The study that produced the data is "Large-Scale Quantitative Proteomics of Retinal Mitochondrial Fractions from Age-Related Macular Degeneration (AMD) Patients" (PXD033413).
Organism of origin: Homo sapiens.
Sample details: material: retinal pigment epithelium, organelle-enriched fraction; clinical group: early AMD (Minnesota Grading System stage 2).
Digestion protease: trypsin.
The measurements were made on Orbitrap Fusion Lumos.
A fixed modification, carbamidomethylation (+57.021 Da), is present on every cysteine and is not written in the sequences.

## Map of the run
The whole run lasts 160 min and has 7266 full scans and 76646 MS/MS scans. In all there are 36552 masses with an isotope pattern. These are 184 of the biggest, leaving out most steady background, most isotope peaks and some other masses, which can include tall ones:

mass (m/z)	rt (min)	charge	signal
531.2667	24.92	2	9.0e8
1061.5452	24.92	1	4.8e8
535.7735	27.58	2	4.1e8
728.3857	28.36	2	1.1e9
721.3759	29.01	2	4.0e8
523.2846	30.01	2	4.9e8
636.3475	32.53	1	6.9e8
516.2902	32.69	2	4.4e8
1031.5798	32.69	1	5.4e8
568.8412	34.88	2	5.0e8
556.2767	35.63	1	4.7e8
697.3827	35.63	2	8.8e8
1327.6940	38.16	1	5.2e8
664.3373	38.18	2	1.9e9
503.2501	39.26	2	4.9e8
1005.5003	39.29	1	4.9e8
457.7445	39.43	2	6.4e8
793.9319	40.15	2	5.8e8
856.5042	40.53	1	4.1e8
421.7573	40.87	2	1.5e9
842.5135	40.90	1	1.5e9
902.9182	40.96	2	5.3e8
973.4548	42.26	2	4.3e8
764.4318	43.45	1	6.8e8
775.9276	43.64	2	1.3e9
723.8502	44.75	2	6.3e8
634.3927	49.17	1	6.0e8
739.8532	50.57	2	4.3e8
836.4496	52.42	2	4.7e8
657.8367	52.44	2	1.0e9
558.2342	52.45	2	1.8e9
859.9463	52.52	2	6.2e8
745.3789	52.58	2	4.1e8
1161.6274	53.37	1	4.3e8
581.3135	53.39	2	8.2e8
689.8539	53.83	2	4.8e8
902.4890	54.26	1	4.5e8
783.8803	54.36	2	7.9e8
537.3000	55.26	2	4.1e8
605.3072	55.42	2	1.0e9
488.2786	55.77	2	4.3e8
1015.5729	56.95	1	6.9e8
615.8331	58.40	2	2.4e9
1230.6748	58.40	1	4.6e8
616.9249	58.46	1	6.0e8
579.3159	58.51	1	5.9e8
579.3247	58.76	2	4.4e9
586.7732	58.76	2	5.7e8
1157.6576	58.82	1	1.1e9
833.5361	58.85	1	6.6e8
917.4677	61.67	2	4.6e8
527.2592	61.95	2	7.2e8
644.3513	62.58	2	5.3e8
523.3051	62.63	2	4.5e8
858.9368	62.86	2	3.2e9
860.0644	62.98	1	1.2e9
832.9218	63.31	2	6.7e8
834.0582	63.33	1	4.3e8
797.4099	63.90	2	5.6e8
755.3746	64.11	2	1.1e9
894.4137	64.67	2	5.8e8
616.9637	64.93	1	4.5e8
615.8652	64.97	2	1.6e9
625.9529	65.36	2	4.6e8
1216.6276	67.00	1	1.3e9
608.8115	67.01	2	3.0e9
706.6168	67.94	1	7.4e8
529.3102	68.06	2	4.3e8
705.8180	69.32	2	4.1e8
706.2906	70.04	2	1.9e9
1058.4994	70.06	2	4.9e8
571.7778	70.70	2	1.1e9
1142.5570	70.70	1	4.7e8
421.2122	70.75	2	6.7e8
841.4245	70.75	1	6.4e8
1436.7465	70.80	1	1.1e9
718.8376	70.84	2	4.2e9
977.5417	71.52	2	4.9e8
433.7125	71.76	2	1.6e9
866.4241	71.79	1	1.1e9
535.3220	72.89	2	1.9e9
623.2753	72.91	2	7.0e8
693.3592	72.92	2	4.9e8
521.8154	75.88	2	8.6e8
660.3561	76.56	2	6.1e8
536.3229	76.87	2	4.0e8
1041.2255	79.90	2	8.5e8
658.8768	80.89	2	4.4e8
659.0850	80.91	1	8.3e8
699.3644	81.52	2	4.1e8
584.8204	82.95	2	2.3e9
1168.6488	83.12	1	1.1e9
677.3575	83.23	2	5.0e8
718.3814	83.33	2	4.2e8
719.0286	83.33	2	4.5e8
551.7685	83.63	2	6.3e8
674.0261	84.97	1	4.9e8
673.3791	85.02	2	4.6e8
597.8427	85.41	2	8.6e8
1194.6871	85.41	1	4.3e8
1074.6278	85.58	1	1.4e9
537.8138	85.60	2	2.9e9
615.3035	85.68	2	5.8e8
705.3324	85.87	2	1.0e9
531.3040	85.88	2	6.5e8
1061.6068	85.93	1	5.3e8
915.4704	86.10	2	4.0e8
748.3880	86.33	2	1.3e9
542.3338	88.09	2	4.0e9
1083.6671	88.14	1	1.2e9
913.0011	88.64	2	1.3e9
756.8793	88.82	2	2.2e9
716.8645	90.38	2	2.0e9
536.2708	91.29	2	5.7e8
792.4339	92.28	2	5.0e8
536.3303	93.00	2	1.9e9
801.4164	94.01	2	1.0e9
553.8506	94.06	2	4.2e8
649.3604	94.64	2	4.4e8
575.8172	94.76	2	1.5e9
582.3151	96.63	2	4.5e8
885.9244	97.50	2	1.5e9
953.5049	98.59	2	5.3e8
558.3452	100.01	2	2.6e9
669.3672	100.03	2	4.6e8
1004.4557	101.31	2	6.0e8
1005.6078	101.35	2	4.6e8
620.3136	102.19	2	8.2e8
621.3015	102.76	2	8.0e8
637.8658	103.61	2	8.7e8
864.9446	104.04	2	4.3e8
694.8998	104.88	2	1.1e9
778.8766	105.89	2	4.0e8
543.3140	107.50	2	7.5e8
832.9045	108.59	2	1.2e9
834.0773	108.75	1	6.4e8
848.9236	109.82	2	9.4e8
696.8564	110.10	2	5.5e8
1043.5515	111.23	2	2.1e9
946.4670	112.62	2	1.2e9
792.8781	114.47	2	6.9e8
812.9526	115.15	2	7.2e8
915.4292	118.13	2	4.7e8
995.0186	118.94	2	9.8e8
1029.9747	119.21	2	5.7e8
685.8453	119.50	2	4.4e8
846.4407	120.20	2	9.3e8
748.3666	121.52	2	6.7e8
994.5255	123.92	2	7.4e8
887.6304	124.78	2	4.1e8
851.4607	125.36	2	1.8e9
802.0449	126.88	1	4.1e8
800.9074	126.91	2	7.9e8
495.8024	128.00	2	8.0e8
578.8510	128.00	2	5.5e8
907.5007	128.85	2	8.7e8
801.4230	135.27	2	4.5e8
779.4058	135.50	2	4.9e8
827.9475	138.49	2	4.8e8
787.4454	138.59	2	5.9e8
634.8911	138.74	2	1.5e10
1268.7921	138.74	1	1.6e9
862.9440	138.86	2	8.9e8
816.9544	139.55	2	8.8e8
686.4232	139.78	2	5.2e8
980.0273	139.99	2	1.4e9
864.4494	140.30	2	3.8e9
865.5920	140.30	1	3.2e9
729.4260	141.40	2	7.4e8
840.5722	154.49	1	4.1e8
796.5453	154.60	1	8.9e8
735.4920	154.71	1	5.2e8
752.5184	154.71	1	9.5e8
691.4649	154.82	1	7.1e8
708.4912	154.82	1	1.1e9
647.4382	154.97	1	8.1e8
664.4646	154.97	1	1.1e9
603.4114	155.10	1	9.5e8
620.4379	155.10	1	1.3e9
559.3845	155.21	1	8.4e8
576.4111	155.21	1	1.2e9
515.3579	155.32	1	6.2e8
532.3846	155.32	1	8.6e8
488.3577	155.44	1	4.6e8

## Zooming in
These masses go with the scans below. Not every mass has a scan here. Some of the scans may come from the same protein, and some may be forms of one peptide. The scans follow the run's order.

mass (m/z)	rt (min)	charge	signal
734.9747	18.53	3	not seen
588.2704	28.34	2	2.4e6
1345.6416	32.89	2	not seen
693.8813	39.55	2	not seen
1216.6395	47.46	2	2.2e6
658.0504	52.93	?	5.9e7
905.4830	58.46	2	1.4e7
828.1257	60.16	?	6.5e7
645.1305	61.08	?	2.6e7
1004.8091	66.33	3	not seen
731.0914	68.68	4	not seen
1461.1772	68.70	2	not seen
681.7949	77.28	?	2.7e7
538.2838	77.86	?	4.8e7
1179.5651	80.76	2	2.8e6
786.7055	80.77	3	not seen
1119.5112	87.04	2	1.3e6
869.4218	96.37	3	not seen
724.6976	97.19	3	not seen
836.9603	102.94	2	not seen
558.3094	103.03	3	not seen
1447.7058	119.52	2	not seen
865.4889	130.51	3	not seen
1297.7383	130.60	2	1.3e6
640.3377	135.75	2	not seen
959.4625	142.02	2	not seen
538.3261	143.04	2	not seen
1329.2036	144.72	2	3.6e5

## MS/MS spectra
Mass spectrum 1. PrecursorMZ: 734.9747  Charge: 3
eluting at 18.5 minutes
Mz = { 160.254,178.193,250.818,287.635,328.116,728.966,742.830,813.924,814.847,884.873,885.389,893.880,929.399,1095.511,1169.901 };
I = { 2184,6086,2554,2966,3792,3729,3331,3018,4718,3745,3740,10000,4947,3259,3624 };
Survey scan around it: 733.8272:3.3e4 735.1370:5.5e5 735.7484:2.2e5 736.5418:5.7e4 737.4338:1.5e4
Candidate sequences: {"ESEAGTGSSEHEDGEREGSPR": "60%"}
From: DmX-like protein 2 (DMXL2, Q8TDJ6), if the peptide is right
Ion assignments:
- 893.880: y17++
- 929.399: y18++
- 814.847: y15++
- 328.116: b3-H2O
- 884.873: y17-H2O++
- 728.966: precursor-H2O+++
- 742.830: y13++

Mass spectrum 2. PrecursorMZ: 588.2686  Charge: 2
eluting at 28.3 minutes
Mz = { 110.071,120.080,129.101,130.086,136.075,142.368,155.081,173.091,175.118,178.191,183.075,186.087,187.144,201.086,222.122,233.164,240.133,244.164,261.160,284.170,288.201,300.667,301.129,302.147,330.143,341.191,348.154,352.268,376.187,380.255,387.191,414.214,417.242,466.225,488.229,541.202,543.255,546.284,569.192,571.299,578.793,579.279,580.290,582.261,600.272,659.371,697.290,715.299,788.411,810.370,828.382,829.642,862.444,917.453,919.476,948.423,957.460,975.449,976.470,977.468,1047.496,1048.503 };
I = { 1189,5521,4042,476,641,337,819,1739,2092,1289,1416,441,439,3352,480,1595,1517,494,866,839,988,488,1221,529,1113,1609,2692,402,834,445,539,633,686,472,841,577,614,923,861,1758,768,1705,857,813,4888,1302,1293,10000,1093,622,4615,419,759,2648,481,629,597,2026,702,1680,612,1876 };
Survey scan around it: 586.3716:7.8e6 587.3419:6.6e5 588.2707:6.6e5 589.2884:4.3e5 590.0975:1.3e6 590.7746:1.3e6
Candidate sequences: {"EAFLN(deam)GSDGHK": "99%"}
From: Cell adhesion molecule 4 (CADM4, Q8NFZ8)
Ion assignments:
- 715.299: y7
- 120.080: imm F
- 600.272: y6
- 828.382: y8
- 129.101: y1-H2O
- 201.086: b2
- 348.154: b3
- 975.449: y9
- 173.091: a2
- 341.191: y3
- 233.164: internal FL-CO
- 183.075: b2-H2O
- 697.290: y7-H2O
- 110.071: imm H
- 330.143: b3-H2O
- 261.160: internal FL
- 488.229: y9++
- 284.170: y2
- 376.187: internal FLN(deam)
- 582.261: y6-H2O
- 810.370: y8-H2O
- 543.255: y5
- 130.086: y1-NH3

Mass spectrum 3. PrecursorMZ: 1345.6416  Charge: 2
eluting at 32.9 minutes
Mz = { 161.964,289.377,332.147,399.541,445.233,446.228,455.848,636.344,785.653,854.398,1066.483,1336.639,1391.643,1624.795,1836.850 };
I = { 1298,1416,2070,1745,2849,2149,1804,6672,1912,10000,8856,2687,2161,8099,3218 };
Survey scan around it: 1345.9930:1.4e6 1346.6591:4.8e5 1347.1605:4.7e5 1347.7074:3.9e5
Candidate sequences: {"GHHLPSENLGKEPLDPDPSHSPSDK": "90%"}
From: Torsin-1A-interacting protein 2 (TOR1AIP2, Q8NFQ8)
Ion assignments:
- 854.398: y8
- 1066.483: y10
- 1624.795: b15
- 445.233: b4
- 1336.639: precursor-H2O++
- 1391.643: y13
- 446.228: y4
- 332.147: b3

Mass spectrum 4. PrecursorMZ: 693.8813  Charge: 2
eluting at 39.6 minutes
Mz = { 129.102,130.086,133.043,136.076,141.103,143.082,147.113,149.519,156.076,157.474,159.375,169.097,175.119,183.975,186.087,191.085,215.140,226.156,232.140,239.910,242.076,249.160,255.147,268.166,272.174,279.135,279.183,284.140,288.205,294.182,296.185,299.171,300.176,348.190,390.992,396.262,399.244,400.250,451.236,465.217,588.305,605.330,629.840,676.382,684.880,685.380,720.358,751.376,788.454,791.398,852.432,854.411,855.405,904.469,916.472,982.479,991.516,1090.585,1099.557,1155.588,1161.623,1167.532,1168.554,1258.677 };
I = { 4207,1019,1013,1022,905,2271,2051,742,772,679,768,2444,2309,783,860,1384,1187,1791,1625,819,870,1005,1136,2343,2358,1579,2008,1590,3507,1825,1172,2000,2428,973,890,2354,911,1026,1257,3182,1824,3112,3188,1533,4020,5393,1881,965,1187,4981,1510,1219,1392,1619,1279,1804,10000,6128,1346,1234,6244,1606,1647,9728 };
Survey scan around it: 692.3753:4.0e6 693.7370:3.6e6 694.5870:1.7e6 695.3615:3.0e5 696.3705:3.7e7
Candidate sequences: {"KPAVSIADSTELR": "99%"}
From: Striatin-interacting protein 2 (STRIP2, Q9ULQ0)
Ion assignments:
- 991.516: y9
- 1258.677: y12
- 1161.623: y11
- 1090.585: y10
- 685.380: precursor-NH3++
- 791.398: y7
- 684.880: precursor-H2O++
- 288.205: y2
- 629.840: y12++
- 605.330: y5
- 169.097: internal PA
- 396.262: b4
- 268.166: internal PAV
- 175.119: y1
- 279.183: b3-H2O
- 720.358: y6
- 588.305: y5-NH3
- 226.156: b2
- 904.469: y8
- 1099.557: b11
- 399.244: y3-H2O
- 141.103: internal PA-CO

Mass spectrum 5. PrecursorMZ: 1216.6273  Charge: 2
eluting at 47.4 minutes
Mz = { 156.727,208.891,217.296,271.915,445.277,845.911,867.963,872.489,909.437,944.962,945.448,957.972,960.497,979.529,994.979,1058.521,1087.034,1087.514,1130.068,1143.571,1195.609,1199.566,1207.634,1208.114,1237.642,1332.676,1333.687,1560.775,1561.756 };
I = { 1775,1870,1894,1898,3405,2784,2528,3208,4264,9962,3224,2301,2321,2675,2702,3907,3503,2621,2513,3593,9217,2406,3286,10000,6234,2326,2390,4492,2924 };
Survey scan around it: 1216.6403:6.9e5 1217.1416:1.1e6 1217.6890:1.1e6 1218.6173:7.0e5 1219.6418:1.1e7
Candidate sequences: {"LAAQENRPVTDHLDEQAVQGLK": "99%"}
From: Tubulin-specific chaperone D (TBCD, Q9BTW9)
Ion assignments:
- 1208.114: precursor-NH3++
- 944.962: b17++
- 1195.609: b11
- 1237.642: y11
- 1560.775: b14
- 909.437: b16++
- 1058.521: b19++
- 1143.571: b21++
- 1087.034: b20++
- 445.277: y4
- 1207.634: precursor-H2O++
- 872.489: y8
- 979.529: b9
- 1333.687: b12 isotope
- 1332.676: b12
- 960.497: y17++

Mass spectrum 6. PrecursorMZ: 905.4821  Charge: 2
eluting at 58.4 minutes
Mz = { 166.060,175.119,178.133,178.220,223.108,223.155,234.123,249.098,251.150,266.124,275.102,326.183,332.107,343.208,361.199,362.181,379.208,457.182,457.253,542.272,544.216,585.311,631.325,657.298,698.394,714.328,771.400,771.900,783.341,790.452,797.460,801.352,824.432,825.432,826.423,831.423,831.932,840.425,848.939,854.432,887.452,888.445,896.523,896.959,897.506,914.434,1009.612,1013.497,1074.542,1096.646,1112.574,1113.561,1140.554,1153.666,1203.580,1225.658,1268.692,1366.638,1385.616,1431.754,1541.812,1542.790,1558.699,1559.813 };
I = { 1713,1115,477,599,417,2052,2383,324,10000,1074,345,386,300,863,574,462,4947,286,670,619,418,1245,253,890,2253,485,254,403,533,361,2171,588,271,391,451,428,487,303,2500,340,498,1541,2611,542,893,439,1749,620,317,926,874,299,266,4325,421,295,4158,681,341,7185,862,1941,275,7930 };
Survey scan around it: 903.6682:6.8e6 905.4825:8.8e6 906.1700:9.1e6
Candidate sequences: {"LHQYDGSIVVIQNPAR": "99%"}
From: Cell adhesion molecule 4 (CADM4, Q8NFZ8)
Ion assignments:
- 251.150: b2
- 1559.813: y14
- 1431.754: y13
- 379.208: b3
- 1153.666: y11
- 1268.692: y12
- 896.523: y8
- 848.939: y15++
- 698.394: y6
- 797.460: y7
- 223.155: a2
- 1542.790: y14-NH3
- 1009.612: y9
- 585.311: y5
- 175.119: y1
- 266.124: internal HQ
- 1096.646: y10
- 657.298: b5
- 1112.574: b10
- 343.208: y3
- 1541.812: y14-H2O
- 457.253: y4
- 1013.497: b9
- 542.272: b4
- 801.352: b7
- 361.199: b3-H2O
- 783.341: b7-H2O
- 362.181: b3-NH3
- 914.434: b8
- 544.216: internal HQYD
- 771.900: y14-NH3++
- 326.183: y3-NH3
- 840.425: y15-NH3++
- 1225.658: b11
- 771.400: y14-H2O++

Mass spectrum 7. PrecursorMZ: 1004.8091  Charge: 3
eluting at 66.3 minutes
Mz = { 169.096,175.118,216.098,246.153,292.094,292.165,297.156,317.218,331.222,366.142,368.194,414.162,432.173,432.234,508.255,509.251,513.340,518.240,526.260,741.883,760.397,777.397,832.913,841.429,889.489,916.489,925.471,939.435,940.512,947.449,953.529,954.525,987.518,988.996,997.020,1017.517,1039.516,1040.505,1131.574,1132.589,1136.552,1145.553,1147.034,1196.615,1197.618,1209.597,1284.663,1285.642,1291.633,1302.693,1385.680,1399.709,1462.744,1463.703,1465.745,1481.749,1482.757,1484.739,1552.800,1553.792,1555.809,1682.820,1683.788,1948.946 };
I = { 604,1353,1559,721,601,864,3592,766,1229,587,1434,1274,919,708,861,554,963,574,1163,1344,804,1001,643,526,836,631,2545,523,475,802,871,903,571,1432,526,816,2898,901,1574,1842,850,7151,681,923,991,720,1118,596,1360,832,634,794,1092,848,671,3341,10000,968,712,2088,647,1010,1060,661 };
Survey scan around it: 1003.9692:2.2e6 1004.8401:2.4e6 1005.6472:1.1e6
Candidate sequences: {"SQSEYKPDTPQSGLEYSGIQELEDRR": "90%"}
From: Serine/threonine-protein kinase N2 (PKN2, Q16513)
Ion assignments:
- 1145.553: y20++
- 1039.516: y18++
- 216.098: b2
- 988.996: y17++
- 175.118: y1
- 414.162: b4-H2O
- 331.222: y2
- 432.173: b4
- 1136.552: y20-H2O++
- 1209.597: y21++
- 832.913: y14++
Probable co-eluting peptide: SAPAQAPTSGADLSAHLWAR (2+, m/z 1004.00): y3 432.234, b6 526.260, y8 953.529, y11 1196.615, y14 1481.749

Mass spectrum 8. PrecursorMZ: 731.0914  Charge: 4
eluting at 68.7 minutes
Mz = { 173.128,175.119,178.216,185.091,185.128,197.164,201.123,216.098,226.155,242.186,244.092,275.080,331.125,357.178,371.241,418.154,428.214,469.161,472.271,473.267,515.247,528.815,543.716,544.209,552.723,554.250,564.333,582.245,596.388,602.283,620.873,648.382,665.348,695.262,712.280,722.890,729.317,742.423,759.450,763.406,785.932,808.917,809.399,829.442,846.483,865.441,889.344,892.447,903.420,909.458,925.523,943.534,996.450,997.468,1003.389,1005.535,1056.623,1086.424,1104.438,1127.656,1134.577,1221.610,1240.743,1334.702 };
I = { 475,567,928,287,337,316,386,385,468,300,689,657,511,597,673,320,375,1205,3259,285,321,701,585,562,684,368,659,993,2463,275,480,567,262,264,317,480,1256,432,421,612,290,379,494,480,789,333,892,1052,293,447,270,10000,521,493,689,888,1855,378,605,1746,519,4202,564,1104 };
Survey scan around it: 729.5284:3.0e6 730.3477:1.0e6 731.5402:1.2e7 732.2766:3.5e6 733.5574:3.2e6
Candidate sequences: {"NCGHIFCNTCSSNELALPSYPKPVR": "99%"}
From: RUN and FYVE domain-containing protein 1 (RUFY1, Q96T51)
Ion assignments:
- 943.534: y8
- 472.271: y8++
- 596.388: y5
- 1056.623: y9
- 1127.656: y10
- 729.317: b6
- 469.161: b4
- 582.245: b5
- 889.344: b7
- 846.483: y7
- 528.815: y9++
- 244.092: internal NE
- 1003.389: b8
- 552.723: b9++
- 371.241: y3
- 564.333: y10++
- 275.080: b2
- 1104.438: b9
- 357.178: internal NEL
- 543.716: b9-H2O++
- 175.119: y1
- 1240.743: y11
- 544.209: b9-NH3++
- 331.125: internal SNE
- 620.873: y11++
- 829.442: y15++
- 226.155: internal PK
- 909.458: y16++
- 742.423: y13++
- 759.450: y6
- 216.098: internal NT
- 1086.424: b9-H2O
- 428.214: internal NELA
- 554.250: a5
- 185.128: internal LA
- 418.154: internal SSNE
- 712.280: b6-NH3
- 785.932: y14++
- 185.091: internal PS
- 925.523: y8-H2O
Probable co-eluting peptide: KISEIEDAAFLAR (2+, m/z 731.90): b2 242.186, y6 648.382, y7 763.406, y8 892.447, y9 1005.535, y10 1134.577, y11 1221.610, y12 1334.702

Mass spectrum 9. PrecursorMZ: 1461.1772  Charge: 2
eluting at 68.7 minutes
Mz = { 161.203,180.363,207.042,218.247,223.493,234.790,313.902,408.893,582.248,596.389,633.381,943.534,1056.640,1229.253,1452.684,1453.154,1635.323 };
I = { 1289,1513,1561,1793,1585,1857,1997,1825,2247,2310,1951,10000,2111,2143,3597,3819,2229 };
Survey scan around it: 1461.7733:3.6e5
Same neutral mass as scan 8, at another charge and at about the same time. The peaks in common include that scan's b5, y5, y8 and y9.
Candidate sequences: {"NCGHIFCNTCSSNELALPSYPKPVR": "60%"}
From: RUN and FYVE domain-containing protein 1 (RUFY1, Q96T51), if the peptide is right
Ion assignments:
- 943.534: y8
- 1452.684: precursor-NH3++
- 596.389: y5
- 582.248: b5
- 1056.640: y9

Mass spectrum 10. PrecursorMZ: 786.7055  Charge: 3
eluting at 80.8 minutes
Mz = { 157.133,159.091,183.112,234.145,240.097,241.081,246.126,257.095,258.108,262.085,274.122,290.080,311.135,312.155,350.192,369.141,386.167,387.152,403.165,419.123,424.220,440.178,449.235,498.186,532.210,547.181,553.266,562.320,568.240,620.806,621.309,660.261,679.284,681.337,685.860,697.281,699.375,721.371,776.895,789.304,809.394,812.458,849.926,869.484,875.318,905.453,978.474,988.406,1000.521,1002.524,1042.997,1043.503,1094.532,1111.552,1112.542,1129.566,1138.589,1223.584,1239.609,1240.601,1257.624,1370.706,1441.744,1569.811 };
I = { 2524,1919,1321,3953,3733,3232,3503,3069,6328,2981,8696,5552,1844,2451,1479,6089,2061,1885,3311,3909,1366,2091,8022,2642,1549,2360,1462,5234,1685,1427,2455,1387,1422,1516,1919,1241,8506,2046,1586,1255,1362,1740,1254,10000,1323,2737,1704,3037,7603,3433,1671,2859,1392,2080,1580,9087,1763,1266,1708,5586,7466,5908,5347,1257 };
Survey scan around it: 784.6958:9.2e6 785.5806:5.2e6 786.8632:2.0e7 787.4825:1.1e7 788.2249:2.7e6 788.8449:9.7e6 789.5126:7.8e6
Candidate sequences: {"ICEEQEQALQEMGLHLSQSK": "99%"}
From: RUN and FYVE domain-containing protein 1 (RUFY1, Q96T51)
Ion assignments:
- 869.484: y8
- 1129.566: y10
- 274.122: b2
- 699.375: y6
- 449.235: y4
- 1000.521: y9
- 1257.624: y11
- 258.108: internal EQ
- 369.141: internal EEQ-H2O
- 1370.706: y12
- 1240.601: y11-NH3
- 290.080: internal CE
- 1441.744: y13
- 562.320: y5
- 234.145: y2
- 419.123: internal CEE
- 240.097: internal EQ-H2O
- 246.126: a2
- 403.165: b3
- 988.406: b8
- 262.085: internal CE-CO
- 1043.503: y18++ isotope
- 905.453: y16-NH3++
- 547.181: internal CEEQ
- 1111.552: y10-H2O
- 386.167: internal QEQ
- 721.371: y13++
- 685.860: y12++
- 387.152: internal EEQ
- 812.458: y7
- 1239.609: y11-H2O
- 978.474: y17++
- 1042.997: y18++
- 776.895: y14-NH3++
- 1112.542: y10-NH3
- 532.210: b4
- 350.192: y6++
- 620.806: y11-NH3++
- 660.261: b5
- 1569.811: y14
- 789.304: b6
- 849.926: y15++

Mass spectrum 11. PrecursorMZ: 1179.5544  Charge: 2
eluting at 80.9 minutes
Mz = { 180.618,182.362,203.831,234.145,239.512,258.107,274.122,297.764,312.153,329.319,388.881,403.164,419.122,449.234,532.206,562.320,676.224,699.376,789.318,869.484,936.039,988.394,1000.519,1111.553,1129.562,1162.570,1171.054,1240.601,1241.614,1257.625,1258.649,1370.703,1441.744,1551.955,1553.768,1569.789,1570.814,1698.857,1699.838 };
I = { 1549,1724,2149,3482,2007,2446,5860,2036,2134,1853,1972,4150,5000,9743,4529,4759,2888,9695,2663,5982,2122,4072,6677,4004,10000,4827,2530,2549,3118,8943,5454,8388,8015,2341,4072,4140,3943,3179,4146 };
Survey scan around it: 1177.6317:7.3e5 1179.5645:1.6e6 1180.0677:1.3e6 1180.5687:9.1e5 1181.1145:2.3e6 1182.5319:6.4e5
The same neutral mass as scan 10, in a different charge state and at about the same time. Recurring here: scan 10's y6, y8, y9, y10, y11, y12, y13 and y14.
Candidate sequences: {"ICEEQEQALQEMGLHLSQSK": "99%"}
From: RUN and FYVE domain-containing protein 1 (RUFY1, Q96T51)
Ion assignments:
- 1129.562: y10
- 449.234: y4
- 699.376: y6
- 1257.625: y11
- 1370.703: y12
- 1441.744: y13
- 1000.519: y9
- 869.484: y8
- 274.122: b2
- 419.122: internal CEE
- 562.320: y5
- 532.206: b4
- 403.164: b3
- 1569.789: y14
- 988.394: b8
- 1111.553: y10-H2O
- 234.145: y2
- 1698.857: y15
- 1241.614: y11-NH3 isotope
- 789.318: b6
- 1240.601: y11-NH3
- 1171.054: precursor-NH3++
- 258.107: internal EQ

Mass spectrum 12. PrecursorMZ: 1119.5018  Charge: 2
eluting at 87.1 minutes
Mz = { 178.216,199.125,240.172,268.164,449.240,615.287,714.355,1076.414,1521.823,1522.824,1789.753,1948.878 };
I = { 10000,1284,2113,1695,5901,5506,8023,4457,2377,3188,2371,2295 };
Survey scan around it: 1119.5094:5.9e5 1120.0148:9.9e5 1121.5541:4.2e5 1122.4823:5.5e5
Candidate sequences: {"YNSHLVPEDGTLTCSDPGIY": "60%"}
From: SEC14-like protein 2 (SEC14L2, O76054), if the peptide is right
Ion assignments:
- 714.355: b6
- 449.240: y4
- 615.287: b5
- 1789.753: b16
- 268.164: internal PGI

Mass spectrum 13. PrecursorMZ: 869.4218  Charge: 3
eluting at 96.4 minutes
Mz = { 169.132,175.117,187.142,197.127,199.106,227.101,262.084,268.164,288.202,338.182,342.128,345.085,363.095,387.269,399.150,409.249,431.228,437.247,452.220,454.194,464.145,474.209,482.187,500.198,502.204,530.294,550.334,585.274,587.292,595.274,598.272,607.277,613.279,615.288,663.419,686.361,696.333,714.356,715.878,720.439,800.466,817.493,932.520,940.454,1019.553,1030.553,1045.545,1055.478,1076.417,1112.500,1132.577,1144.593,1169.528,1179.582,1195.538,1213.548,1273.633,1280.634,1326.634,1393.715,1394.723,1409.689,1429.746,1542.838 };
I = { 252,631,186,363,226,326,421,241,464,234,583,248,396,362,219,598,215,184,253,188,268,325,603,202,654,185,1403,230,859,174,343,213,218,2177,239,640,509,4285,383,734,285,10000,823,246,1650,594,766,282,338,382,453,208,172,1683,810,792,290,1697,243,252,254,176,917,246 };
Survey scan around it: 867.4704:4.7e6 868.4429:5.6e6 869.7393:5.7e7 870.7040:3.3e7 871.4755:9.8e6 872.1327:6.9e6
Candidate sequences: {"YNSHLVPEDGTLTCSDPGIYVLR": "99%"}
From: SEC14-like protein 2 (SEC14L2, O76054)
Ion assignments:
- 817.493: y7
- 714.356: b6
- 615.288: b5
- 1280.634: y11
- 1179.582: y10
- 1019.553: y9
- 550.334: y4
- 587.292: a5
- 932.520: y8
- 1195.538: b11-H2O
- 1213.548: b11
- 720.439: y6
- 502.204: b4
- 686.361: a6
- 175.117: y1
- 409.249: y7++
- 342.128: internal PED
- 288.202: y2
- 262.084: internal TC
- 363.095: internal CSD
- 1112.500: b10
- 387.269: y3
- 227.101: internal PE
- 474.209: a4
- 800.466: y7-NH3
- 1055.478: b9
- 464.145: internal TCSD
- 1394.723: y12 isotope
- 1393.715: y12
- 345.085: internal CSD-H2O
- 940.454: b8
- 1326.634: b12
- 268.164: internal PGI
- 663.419: y5
- 338.182: internal SHL
- 199.106: internal PE-CO
- 399.150: internal PEDG
- 613.279: internal PEDGTL
- 431.228: internal PGIY
- 607.277: b11++
- 500.198: internal PEDGT
- 530.294: internal PGIYV
- 437.247: internal SHLV
Probable co-eluting peptide: VPLPSLSPTMQAGTIAR (2+, m/z 869.98): b2 197.127, y10 1045.545, y11 1132.577, y14 1429.746, y15 1542.838

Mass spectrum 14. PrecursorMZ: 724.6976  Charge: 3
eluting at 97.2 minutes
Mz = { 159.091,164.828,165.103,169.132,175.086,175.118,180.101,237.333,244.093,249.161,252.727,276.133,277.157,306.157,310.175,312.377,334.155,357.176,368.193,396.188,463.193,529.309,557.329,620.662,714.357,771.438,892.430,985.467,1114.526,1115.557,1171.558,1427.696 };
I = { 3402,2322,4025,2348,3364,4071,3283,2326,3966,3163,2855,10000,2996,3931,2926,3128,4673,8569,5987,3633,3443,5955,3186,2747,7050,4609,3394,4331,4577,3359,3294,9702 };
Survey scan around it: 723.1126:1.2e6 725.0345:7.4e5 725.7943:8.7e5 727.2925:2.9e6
Candidate sequences: {"FQIQDIPTDDIDLEPEKR": "90%"}
From: DmX-like protein 2 (DMXL2, Q8TDJ6)
Ion assignments:
- 276.133: b2
- 1427.696: y12
- 357.176: internal IQD
- 714.357: y12++
- 529.309: y4
- 771.438: y6
- 175.118: y1
- 892.430: y15++

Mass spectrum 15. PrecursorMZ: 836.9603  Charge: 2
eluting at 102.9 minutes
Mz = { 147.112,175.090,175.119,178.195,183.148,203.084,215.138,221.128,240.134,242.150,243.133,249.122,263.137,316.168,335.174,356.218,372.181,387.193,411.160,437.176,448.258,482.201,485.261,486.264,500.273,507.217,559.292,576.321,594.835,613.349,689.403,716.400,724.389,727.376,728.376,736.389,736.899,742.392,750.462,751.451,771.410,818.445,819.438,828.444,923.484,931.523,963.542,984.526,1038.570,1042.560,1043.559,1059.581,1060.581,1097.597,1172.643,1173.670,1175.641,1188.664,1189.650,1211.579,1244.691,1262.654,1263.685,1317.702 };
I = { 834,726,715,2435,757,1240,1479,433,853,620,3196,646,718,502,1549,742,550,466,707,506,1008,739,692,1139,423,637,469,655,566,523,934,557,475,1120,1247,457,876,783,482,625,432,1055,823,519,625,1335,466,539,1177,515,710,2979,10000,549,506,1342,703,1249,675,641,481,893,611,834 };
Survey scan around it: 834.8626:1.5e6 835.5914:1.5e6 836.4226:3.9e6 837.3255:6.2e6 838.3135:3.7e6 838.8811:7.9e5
Candidate sequences: {"LELEKELELQIGMK": "99%"}
From: RUN and FYVE domain-containing protein 1 (RUFY1, Q96T51)
Ion assignments:
- 1060.581: y9
- 243.133: b2
- 335.174: y3
- 215.138: a2
- 931.523: y8
- 1188.664: y10
- 818.445: y7
- 448.258: y4
- 689.403: y6
- 147.112: y1
- 1317.702: y11
- 742.392: b6
- 356.218: b3
- 1043.559: y9-NH3
- 485.261: b4
- 576.321: y5
- 242.150: internal LQ
- 594.835: y10++
- 1097.597: b9
- 984.526: b8
- 613.349: b5
- 828.444: precursor-NH3++
- 1042.560: y9-H2O
- 724.389: b6-H2O
- 559.292: y5-NH3
- 771.410: y13-H2O++
- 500.273: internal ELEK

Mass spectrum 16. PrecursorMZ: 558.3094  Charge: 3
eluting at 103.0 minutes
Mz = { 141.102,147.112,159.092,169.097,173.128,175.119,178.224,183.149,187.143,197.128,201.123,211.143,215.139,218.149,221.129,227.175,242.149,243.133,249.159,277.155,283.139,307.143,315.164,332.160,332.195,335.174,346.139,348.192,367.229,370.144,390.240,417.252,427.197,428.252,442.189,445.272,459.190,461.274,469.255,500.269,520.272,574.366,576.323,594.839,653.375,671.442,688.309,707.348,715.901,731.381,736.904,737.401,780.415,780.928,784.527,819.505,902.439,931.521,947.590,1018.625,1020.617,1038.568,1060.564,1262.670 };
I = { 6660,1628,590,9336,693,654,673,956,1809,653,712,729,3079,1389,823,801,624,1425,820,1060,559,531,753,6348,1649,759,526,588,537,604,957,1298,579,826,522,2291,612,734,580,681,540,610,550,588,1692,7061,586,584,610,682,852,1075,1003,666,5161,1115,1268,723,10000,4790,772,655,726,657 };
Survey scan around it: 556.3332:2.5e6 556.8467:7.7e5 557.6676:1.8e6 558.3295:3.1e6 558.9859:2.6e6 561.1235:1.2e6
The same neutral mass as scan 15, at another charge and at about the same time. The peaks in common include scan 15's b2, y1, y3, y5, y8, y9 and y10++.
Candidate sequences: {"LELEKELELQIGMK": "90%"}
From: RUN and FYVE domain-containing protein 1 (RUFY1, Q96T51)
Ion assignments:
- 215.139: a2
- 147.112: y1
- 243.133: b2
- 780.415: y13++
- 428.252: b7++
- 335.174: y3
- 1060.564: y9
- 931.521: y8
- 715.901: y12++
- 594.839: y10++
- 576.323: y5

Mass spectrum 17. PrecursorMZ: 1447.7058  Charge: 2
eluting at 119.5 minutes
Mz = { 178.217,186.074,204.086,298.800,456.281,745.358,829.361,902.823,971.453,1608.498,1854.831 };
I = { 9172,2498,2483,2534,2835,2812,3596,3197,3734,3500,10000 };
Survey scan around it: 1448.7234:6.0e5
Candidate sequences: {"LGLTAIQTQNPGFYYQQAAYYAQER": "60%"}
From: Trafficking protein particle complex subunit 11 (TRAPPC11, Q7Z392), if the peptide is right
Ion assignments:
- 1854.831: y15
- 971.453: y8
- 456.281: b5

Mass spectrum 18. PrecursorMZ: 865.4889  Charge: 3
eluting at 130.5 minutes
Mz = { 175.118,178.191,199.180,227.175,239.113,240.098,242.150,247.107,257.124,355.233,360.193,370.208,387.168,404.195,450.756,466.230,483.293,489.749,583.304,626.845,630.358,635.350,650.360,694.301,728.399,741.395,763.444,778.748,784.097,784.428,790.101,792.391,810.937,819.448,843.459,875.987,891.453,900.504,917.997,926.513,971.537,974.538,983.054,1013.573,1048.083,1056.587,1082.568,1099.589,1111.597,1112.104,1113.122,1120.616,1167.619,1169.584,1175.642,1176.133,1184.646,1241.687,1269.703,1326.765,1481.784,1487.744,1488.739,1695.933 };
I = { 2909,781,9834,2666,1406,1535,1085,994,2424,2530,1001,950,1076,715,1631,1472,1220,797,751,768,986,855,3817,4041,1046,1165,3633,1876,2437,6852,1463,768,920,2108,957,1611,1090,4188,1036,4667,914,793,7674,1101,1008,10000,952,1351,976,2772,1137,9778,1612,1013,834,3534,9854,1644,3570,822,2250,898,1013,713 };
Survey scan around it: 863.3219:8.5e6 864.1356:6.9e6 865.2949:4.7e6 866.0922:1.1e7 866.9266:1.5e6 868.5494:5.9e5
Candidate sequences: {"LIQQFLTLRPDQQLHIFNTLR": "99%"}
From: Phosphatidate cytidylyltransferase 2 (CDS2, O95674)
Ion assignments:
- 1056.587: y17++
- 1184.646: y19++
- 199.180: a2
- 1120.616: y18++
- 983.054: y16++
- 926.513: y15++
- 900.504: y7
- 650.360: y5
- 763.444: y6
- 1269.703: y10
- 1176.133: y19-NH3++
- 175.118: y1
- 1112.104: y18-NH3++
- 227.175: b2
- 355.233: b3
- 257.124: internal QQ
- 1481.784: y12
- 819.448: y13++
- 450.756: y7++
- 875.987: y14++
- 790.101: y19+++
- 483.293: b4
- 741.395: y12++
- 242.150: internal IQ
- 917.997: y15-NH3++
- 1048.083: y17-NH3++
- 630.358: b5
- 370.208: internal IQQ
- 810.937: y13-NH3++
- 635.350: y10++
- 1175.642: y19-H2O++
- 974.538: y16-NH3++
- 626.845: y10-NH3++
- 404.195: internal QQF

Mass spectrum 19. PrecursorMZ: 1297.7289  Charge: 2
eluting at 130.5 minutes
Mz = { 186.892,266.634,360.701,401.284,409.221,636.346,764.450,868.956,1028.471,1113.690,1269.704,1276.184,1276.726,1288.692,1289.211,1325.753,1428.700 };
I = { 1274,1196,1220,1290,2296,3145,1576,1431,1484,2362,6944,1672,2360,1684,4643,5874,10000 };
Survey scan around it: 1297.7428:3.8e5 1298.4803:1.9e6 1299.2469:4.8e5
Candidate sequences: {"LIQQFLTLRPDQQLHIFNTLR": "60%"}
From: Phosphatidate cytidylyltransferase 2 (CDS2, O95674), if the peptide is right
Ion assignments:
- 1269.704: y10
- 1325.753: b11
- 1289.211: precursor-NH3++
- 1113.690: b9

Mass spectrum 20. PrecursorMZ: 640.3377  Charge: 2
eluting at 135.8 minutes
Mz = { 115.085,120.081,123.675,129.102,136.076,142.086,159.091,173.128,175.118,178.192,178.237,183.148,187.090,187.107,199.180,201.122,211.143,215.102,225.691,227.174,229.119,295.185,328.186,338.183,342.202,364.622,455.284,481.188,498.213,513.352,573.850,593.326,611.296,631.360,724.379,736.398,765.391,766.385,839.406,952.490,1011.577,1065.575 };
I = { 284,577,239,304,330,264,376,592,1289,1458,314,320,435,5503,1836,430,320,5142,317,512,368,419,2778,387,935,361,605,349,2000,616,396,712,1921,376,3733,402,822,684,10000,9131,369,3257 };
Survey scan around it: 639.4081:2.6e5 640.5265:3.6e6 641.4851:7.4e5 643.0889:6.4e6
Candidate sequences: {"DVIIDLLCYR": "99%"}
From: 2-oxoadipate dehydrogenase complex component E1 (DHTKD1, Q96HY7)
Ion assignments:
- 839.406: y6
- 952.490: y7
- 187.107: a2
- 215.102: b2
- 724.379: y5
- 1065.575: y8
- 328.186: b3
- 498.213: y3
- 611.296: y4
- 199.180: internal II-CO
- 175.118: y1
- 342.202: internal IID
- 455.284: internal IIDL
- 227.174: internal II
- 201.122: internal ID-CO
- 338.183: y2
- 229.119: internal ID
- 481.188: y3-NH3
- 136.076: imm Y

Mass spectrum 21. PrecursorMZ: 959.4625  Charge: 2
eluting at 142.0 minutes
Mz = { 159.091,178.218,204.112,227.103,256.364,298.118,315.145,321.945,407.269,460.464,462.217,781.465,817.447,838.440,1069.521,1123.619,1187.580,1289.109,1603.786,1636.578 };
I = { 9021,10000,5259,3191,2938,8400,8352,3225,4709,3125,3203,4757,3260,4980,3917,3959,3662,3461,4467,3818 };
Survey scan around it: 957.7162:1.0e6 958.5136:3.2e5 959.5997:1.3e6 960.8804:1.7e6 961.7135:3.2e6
Candidate sequences: {"WQFMSDGADVGFGIFLK": "90%"}
From: SEC14-like protein 2 (SEC14L2, O76054)
Ion assignments:
- 159.091: imm W
- 298.118: b2-NH3
- 315.145: b2
- 781.465: y7
- 407.269: y3
- 1603.786: y15
- 1123.619: y11
- 462.217: b3

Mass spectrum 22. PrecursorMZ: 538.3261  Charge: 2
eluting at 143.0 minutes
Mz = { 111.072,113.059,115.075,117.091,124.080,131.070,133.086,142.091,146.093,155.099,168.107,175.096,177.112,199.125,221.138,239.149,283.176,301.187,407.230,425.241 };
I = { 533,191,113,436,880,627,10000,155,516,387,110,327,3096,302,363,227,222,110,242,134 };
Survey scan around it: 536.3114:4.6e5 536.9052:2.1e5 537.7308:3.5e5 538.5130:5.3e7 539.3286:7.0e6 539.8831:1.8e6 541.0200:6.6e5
Candidate sequences: {"TASKLILSSR": "45%"}
From: DmX-like protein 2 (DMXL2, Q8TDJ6), if the peptide is right
Ion assignments: none

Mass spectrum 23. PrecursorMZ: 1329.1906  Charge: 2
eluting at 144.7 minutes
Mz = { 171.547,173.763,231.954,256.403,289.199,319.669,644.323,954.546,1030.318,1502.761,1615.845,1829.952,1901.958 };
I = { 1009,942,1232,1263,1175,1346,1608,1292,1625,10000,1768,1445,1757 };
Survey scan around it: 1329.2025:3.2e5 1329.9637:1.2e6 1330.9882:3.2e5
Candidate sequences: {"TDSINILADVLPEEMPITVLQSMK": "60%"}
From: Striatin-interacting protein 2 (STRIP2, Q9ULQ0), if the peptide is right
Ion assignments:
- 1502.761: y13
- 1615.845: y14
- 644.323: b6
- 1829.952: y16

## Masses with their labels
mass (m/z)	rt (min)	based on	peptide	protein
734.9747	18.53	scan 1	ESEAGTGSSEHEDGEREGSPR (uncertain)	DMXL2, if the peptide is right
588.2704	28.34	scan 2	EAFLN(deam)GSDGHK	CADM4
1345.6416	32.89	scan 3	GHHLPSENLGKEPLDPDPSHSPSDK	TOR1AIP2
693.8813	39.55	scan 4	KPAVSIADSTELR	STRIP2
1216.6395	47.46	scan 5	LAAQENRPVTDHLDEQAVQGLK	TBCD
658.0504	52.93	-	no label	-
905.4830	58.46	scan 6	LHQYDGSIVVIQNPAR	CADM4
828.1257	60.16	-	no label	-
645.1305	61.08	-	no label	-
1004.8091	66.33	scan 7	SQSEYKPDTPQSGLEYSGIQELEDRR	PKN2
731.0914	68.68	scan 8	NCGHIFCNTCSSNELALPSYPKPVR	RUFY1
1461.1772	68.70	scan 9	NCGHIFCNTCSSNELALPSYPKPVR (uncertain)	RUFY1, if the peptide is right
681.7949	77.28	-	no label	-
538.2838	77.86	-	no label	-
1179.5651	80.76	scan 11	ICEEQEQALQEMGLHLSQSK	RUFY1
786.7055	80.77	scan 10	ICEEQEQALQEMGLHLSQSK	RUFY1
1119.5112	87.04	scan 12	YNSHLVPEDGTLTCSDPGIY (uncertain)	SEC14L2, if the peptide is right
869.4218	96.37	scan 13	YNSHLVPEDGTLTCSDPGIYVLR	SEC14L2
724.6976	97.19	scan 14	FQIQDIPTDDIDLEPEKR	DMXL2
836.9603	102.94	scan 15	LELEKELELQIGMK	RUFY1
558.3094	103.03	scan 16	LELEKELELQIGMK	RUFY1
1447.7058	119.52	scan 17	LGLTAIQTQNPGFYYQQAAYYAQER (uncertain)	TRAPPC11, if the peptide is right
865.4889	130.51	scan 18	LIQQFLTLRPDQQLHIFNTLR	CDS2
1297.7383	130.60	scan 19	LIQQFLTLRPDQQLHIFNTLR (uncertain)	CDS2, if the peptide is right
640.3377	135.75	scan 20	DVIIDLLCYR	DHTKD1
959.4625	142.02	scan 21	WQFMSDGADVGFGIFLK	SEC14L2
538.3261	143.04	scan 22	TASKLILSSR (only a guess)	DMXL2, if the peptide is right
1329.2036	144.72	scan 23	TDSINILADVLPEEMPITVLQSMK (uncertain)	STRIP2, if the peptide is right

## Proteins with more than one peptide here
- Scans 2 and 6: 2 peptides of Cell adhesion molecule 4 (CADM4, Q8NFZ8). These scans cover residues 46-61 and 371-381 of its 388 residues.
- Scans 8, 10, 11, 15 and 16: 3 peptides of RUN and FYVE domain-containing protein 1 (RUFY1, Q96T51). These scans cover residues 415-428, 602-621 and 666-690 of its 708 residues. Scan 9 may belong here too.
- Scans 13 and 21: 2 peptides of SEC14-like protein 2 (SEC14L2, O76054). These scans cover residues 305-321 and 342-364 of its 403 residues. Scan 12 may belong here too.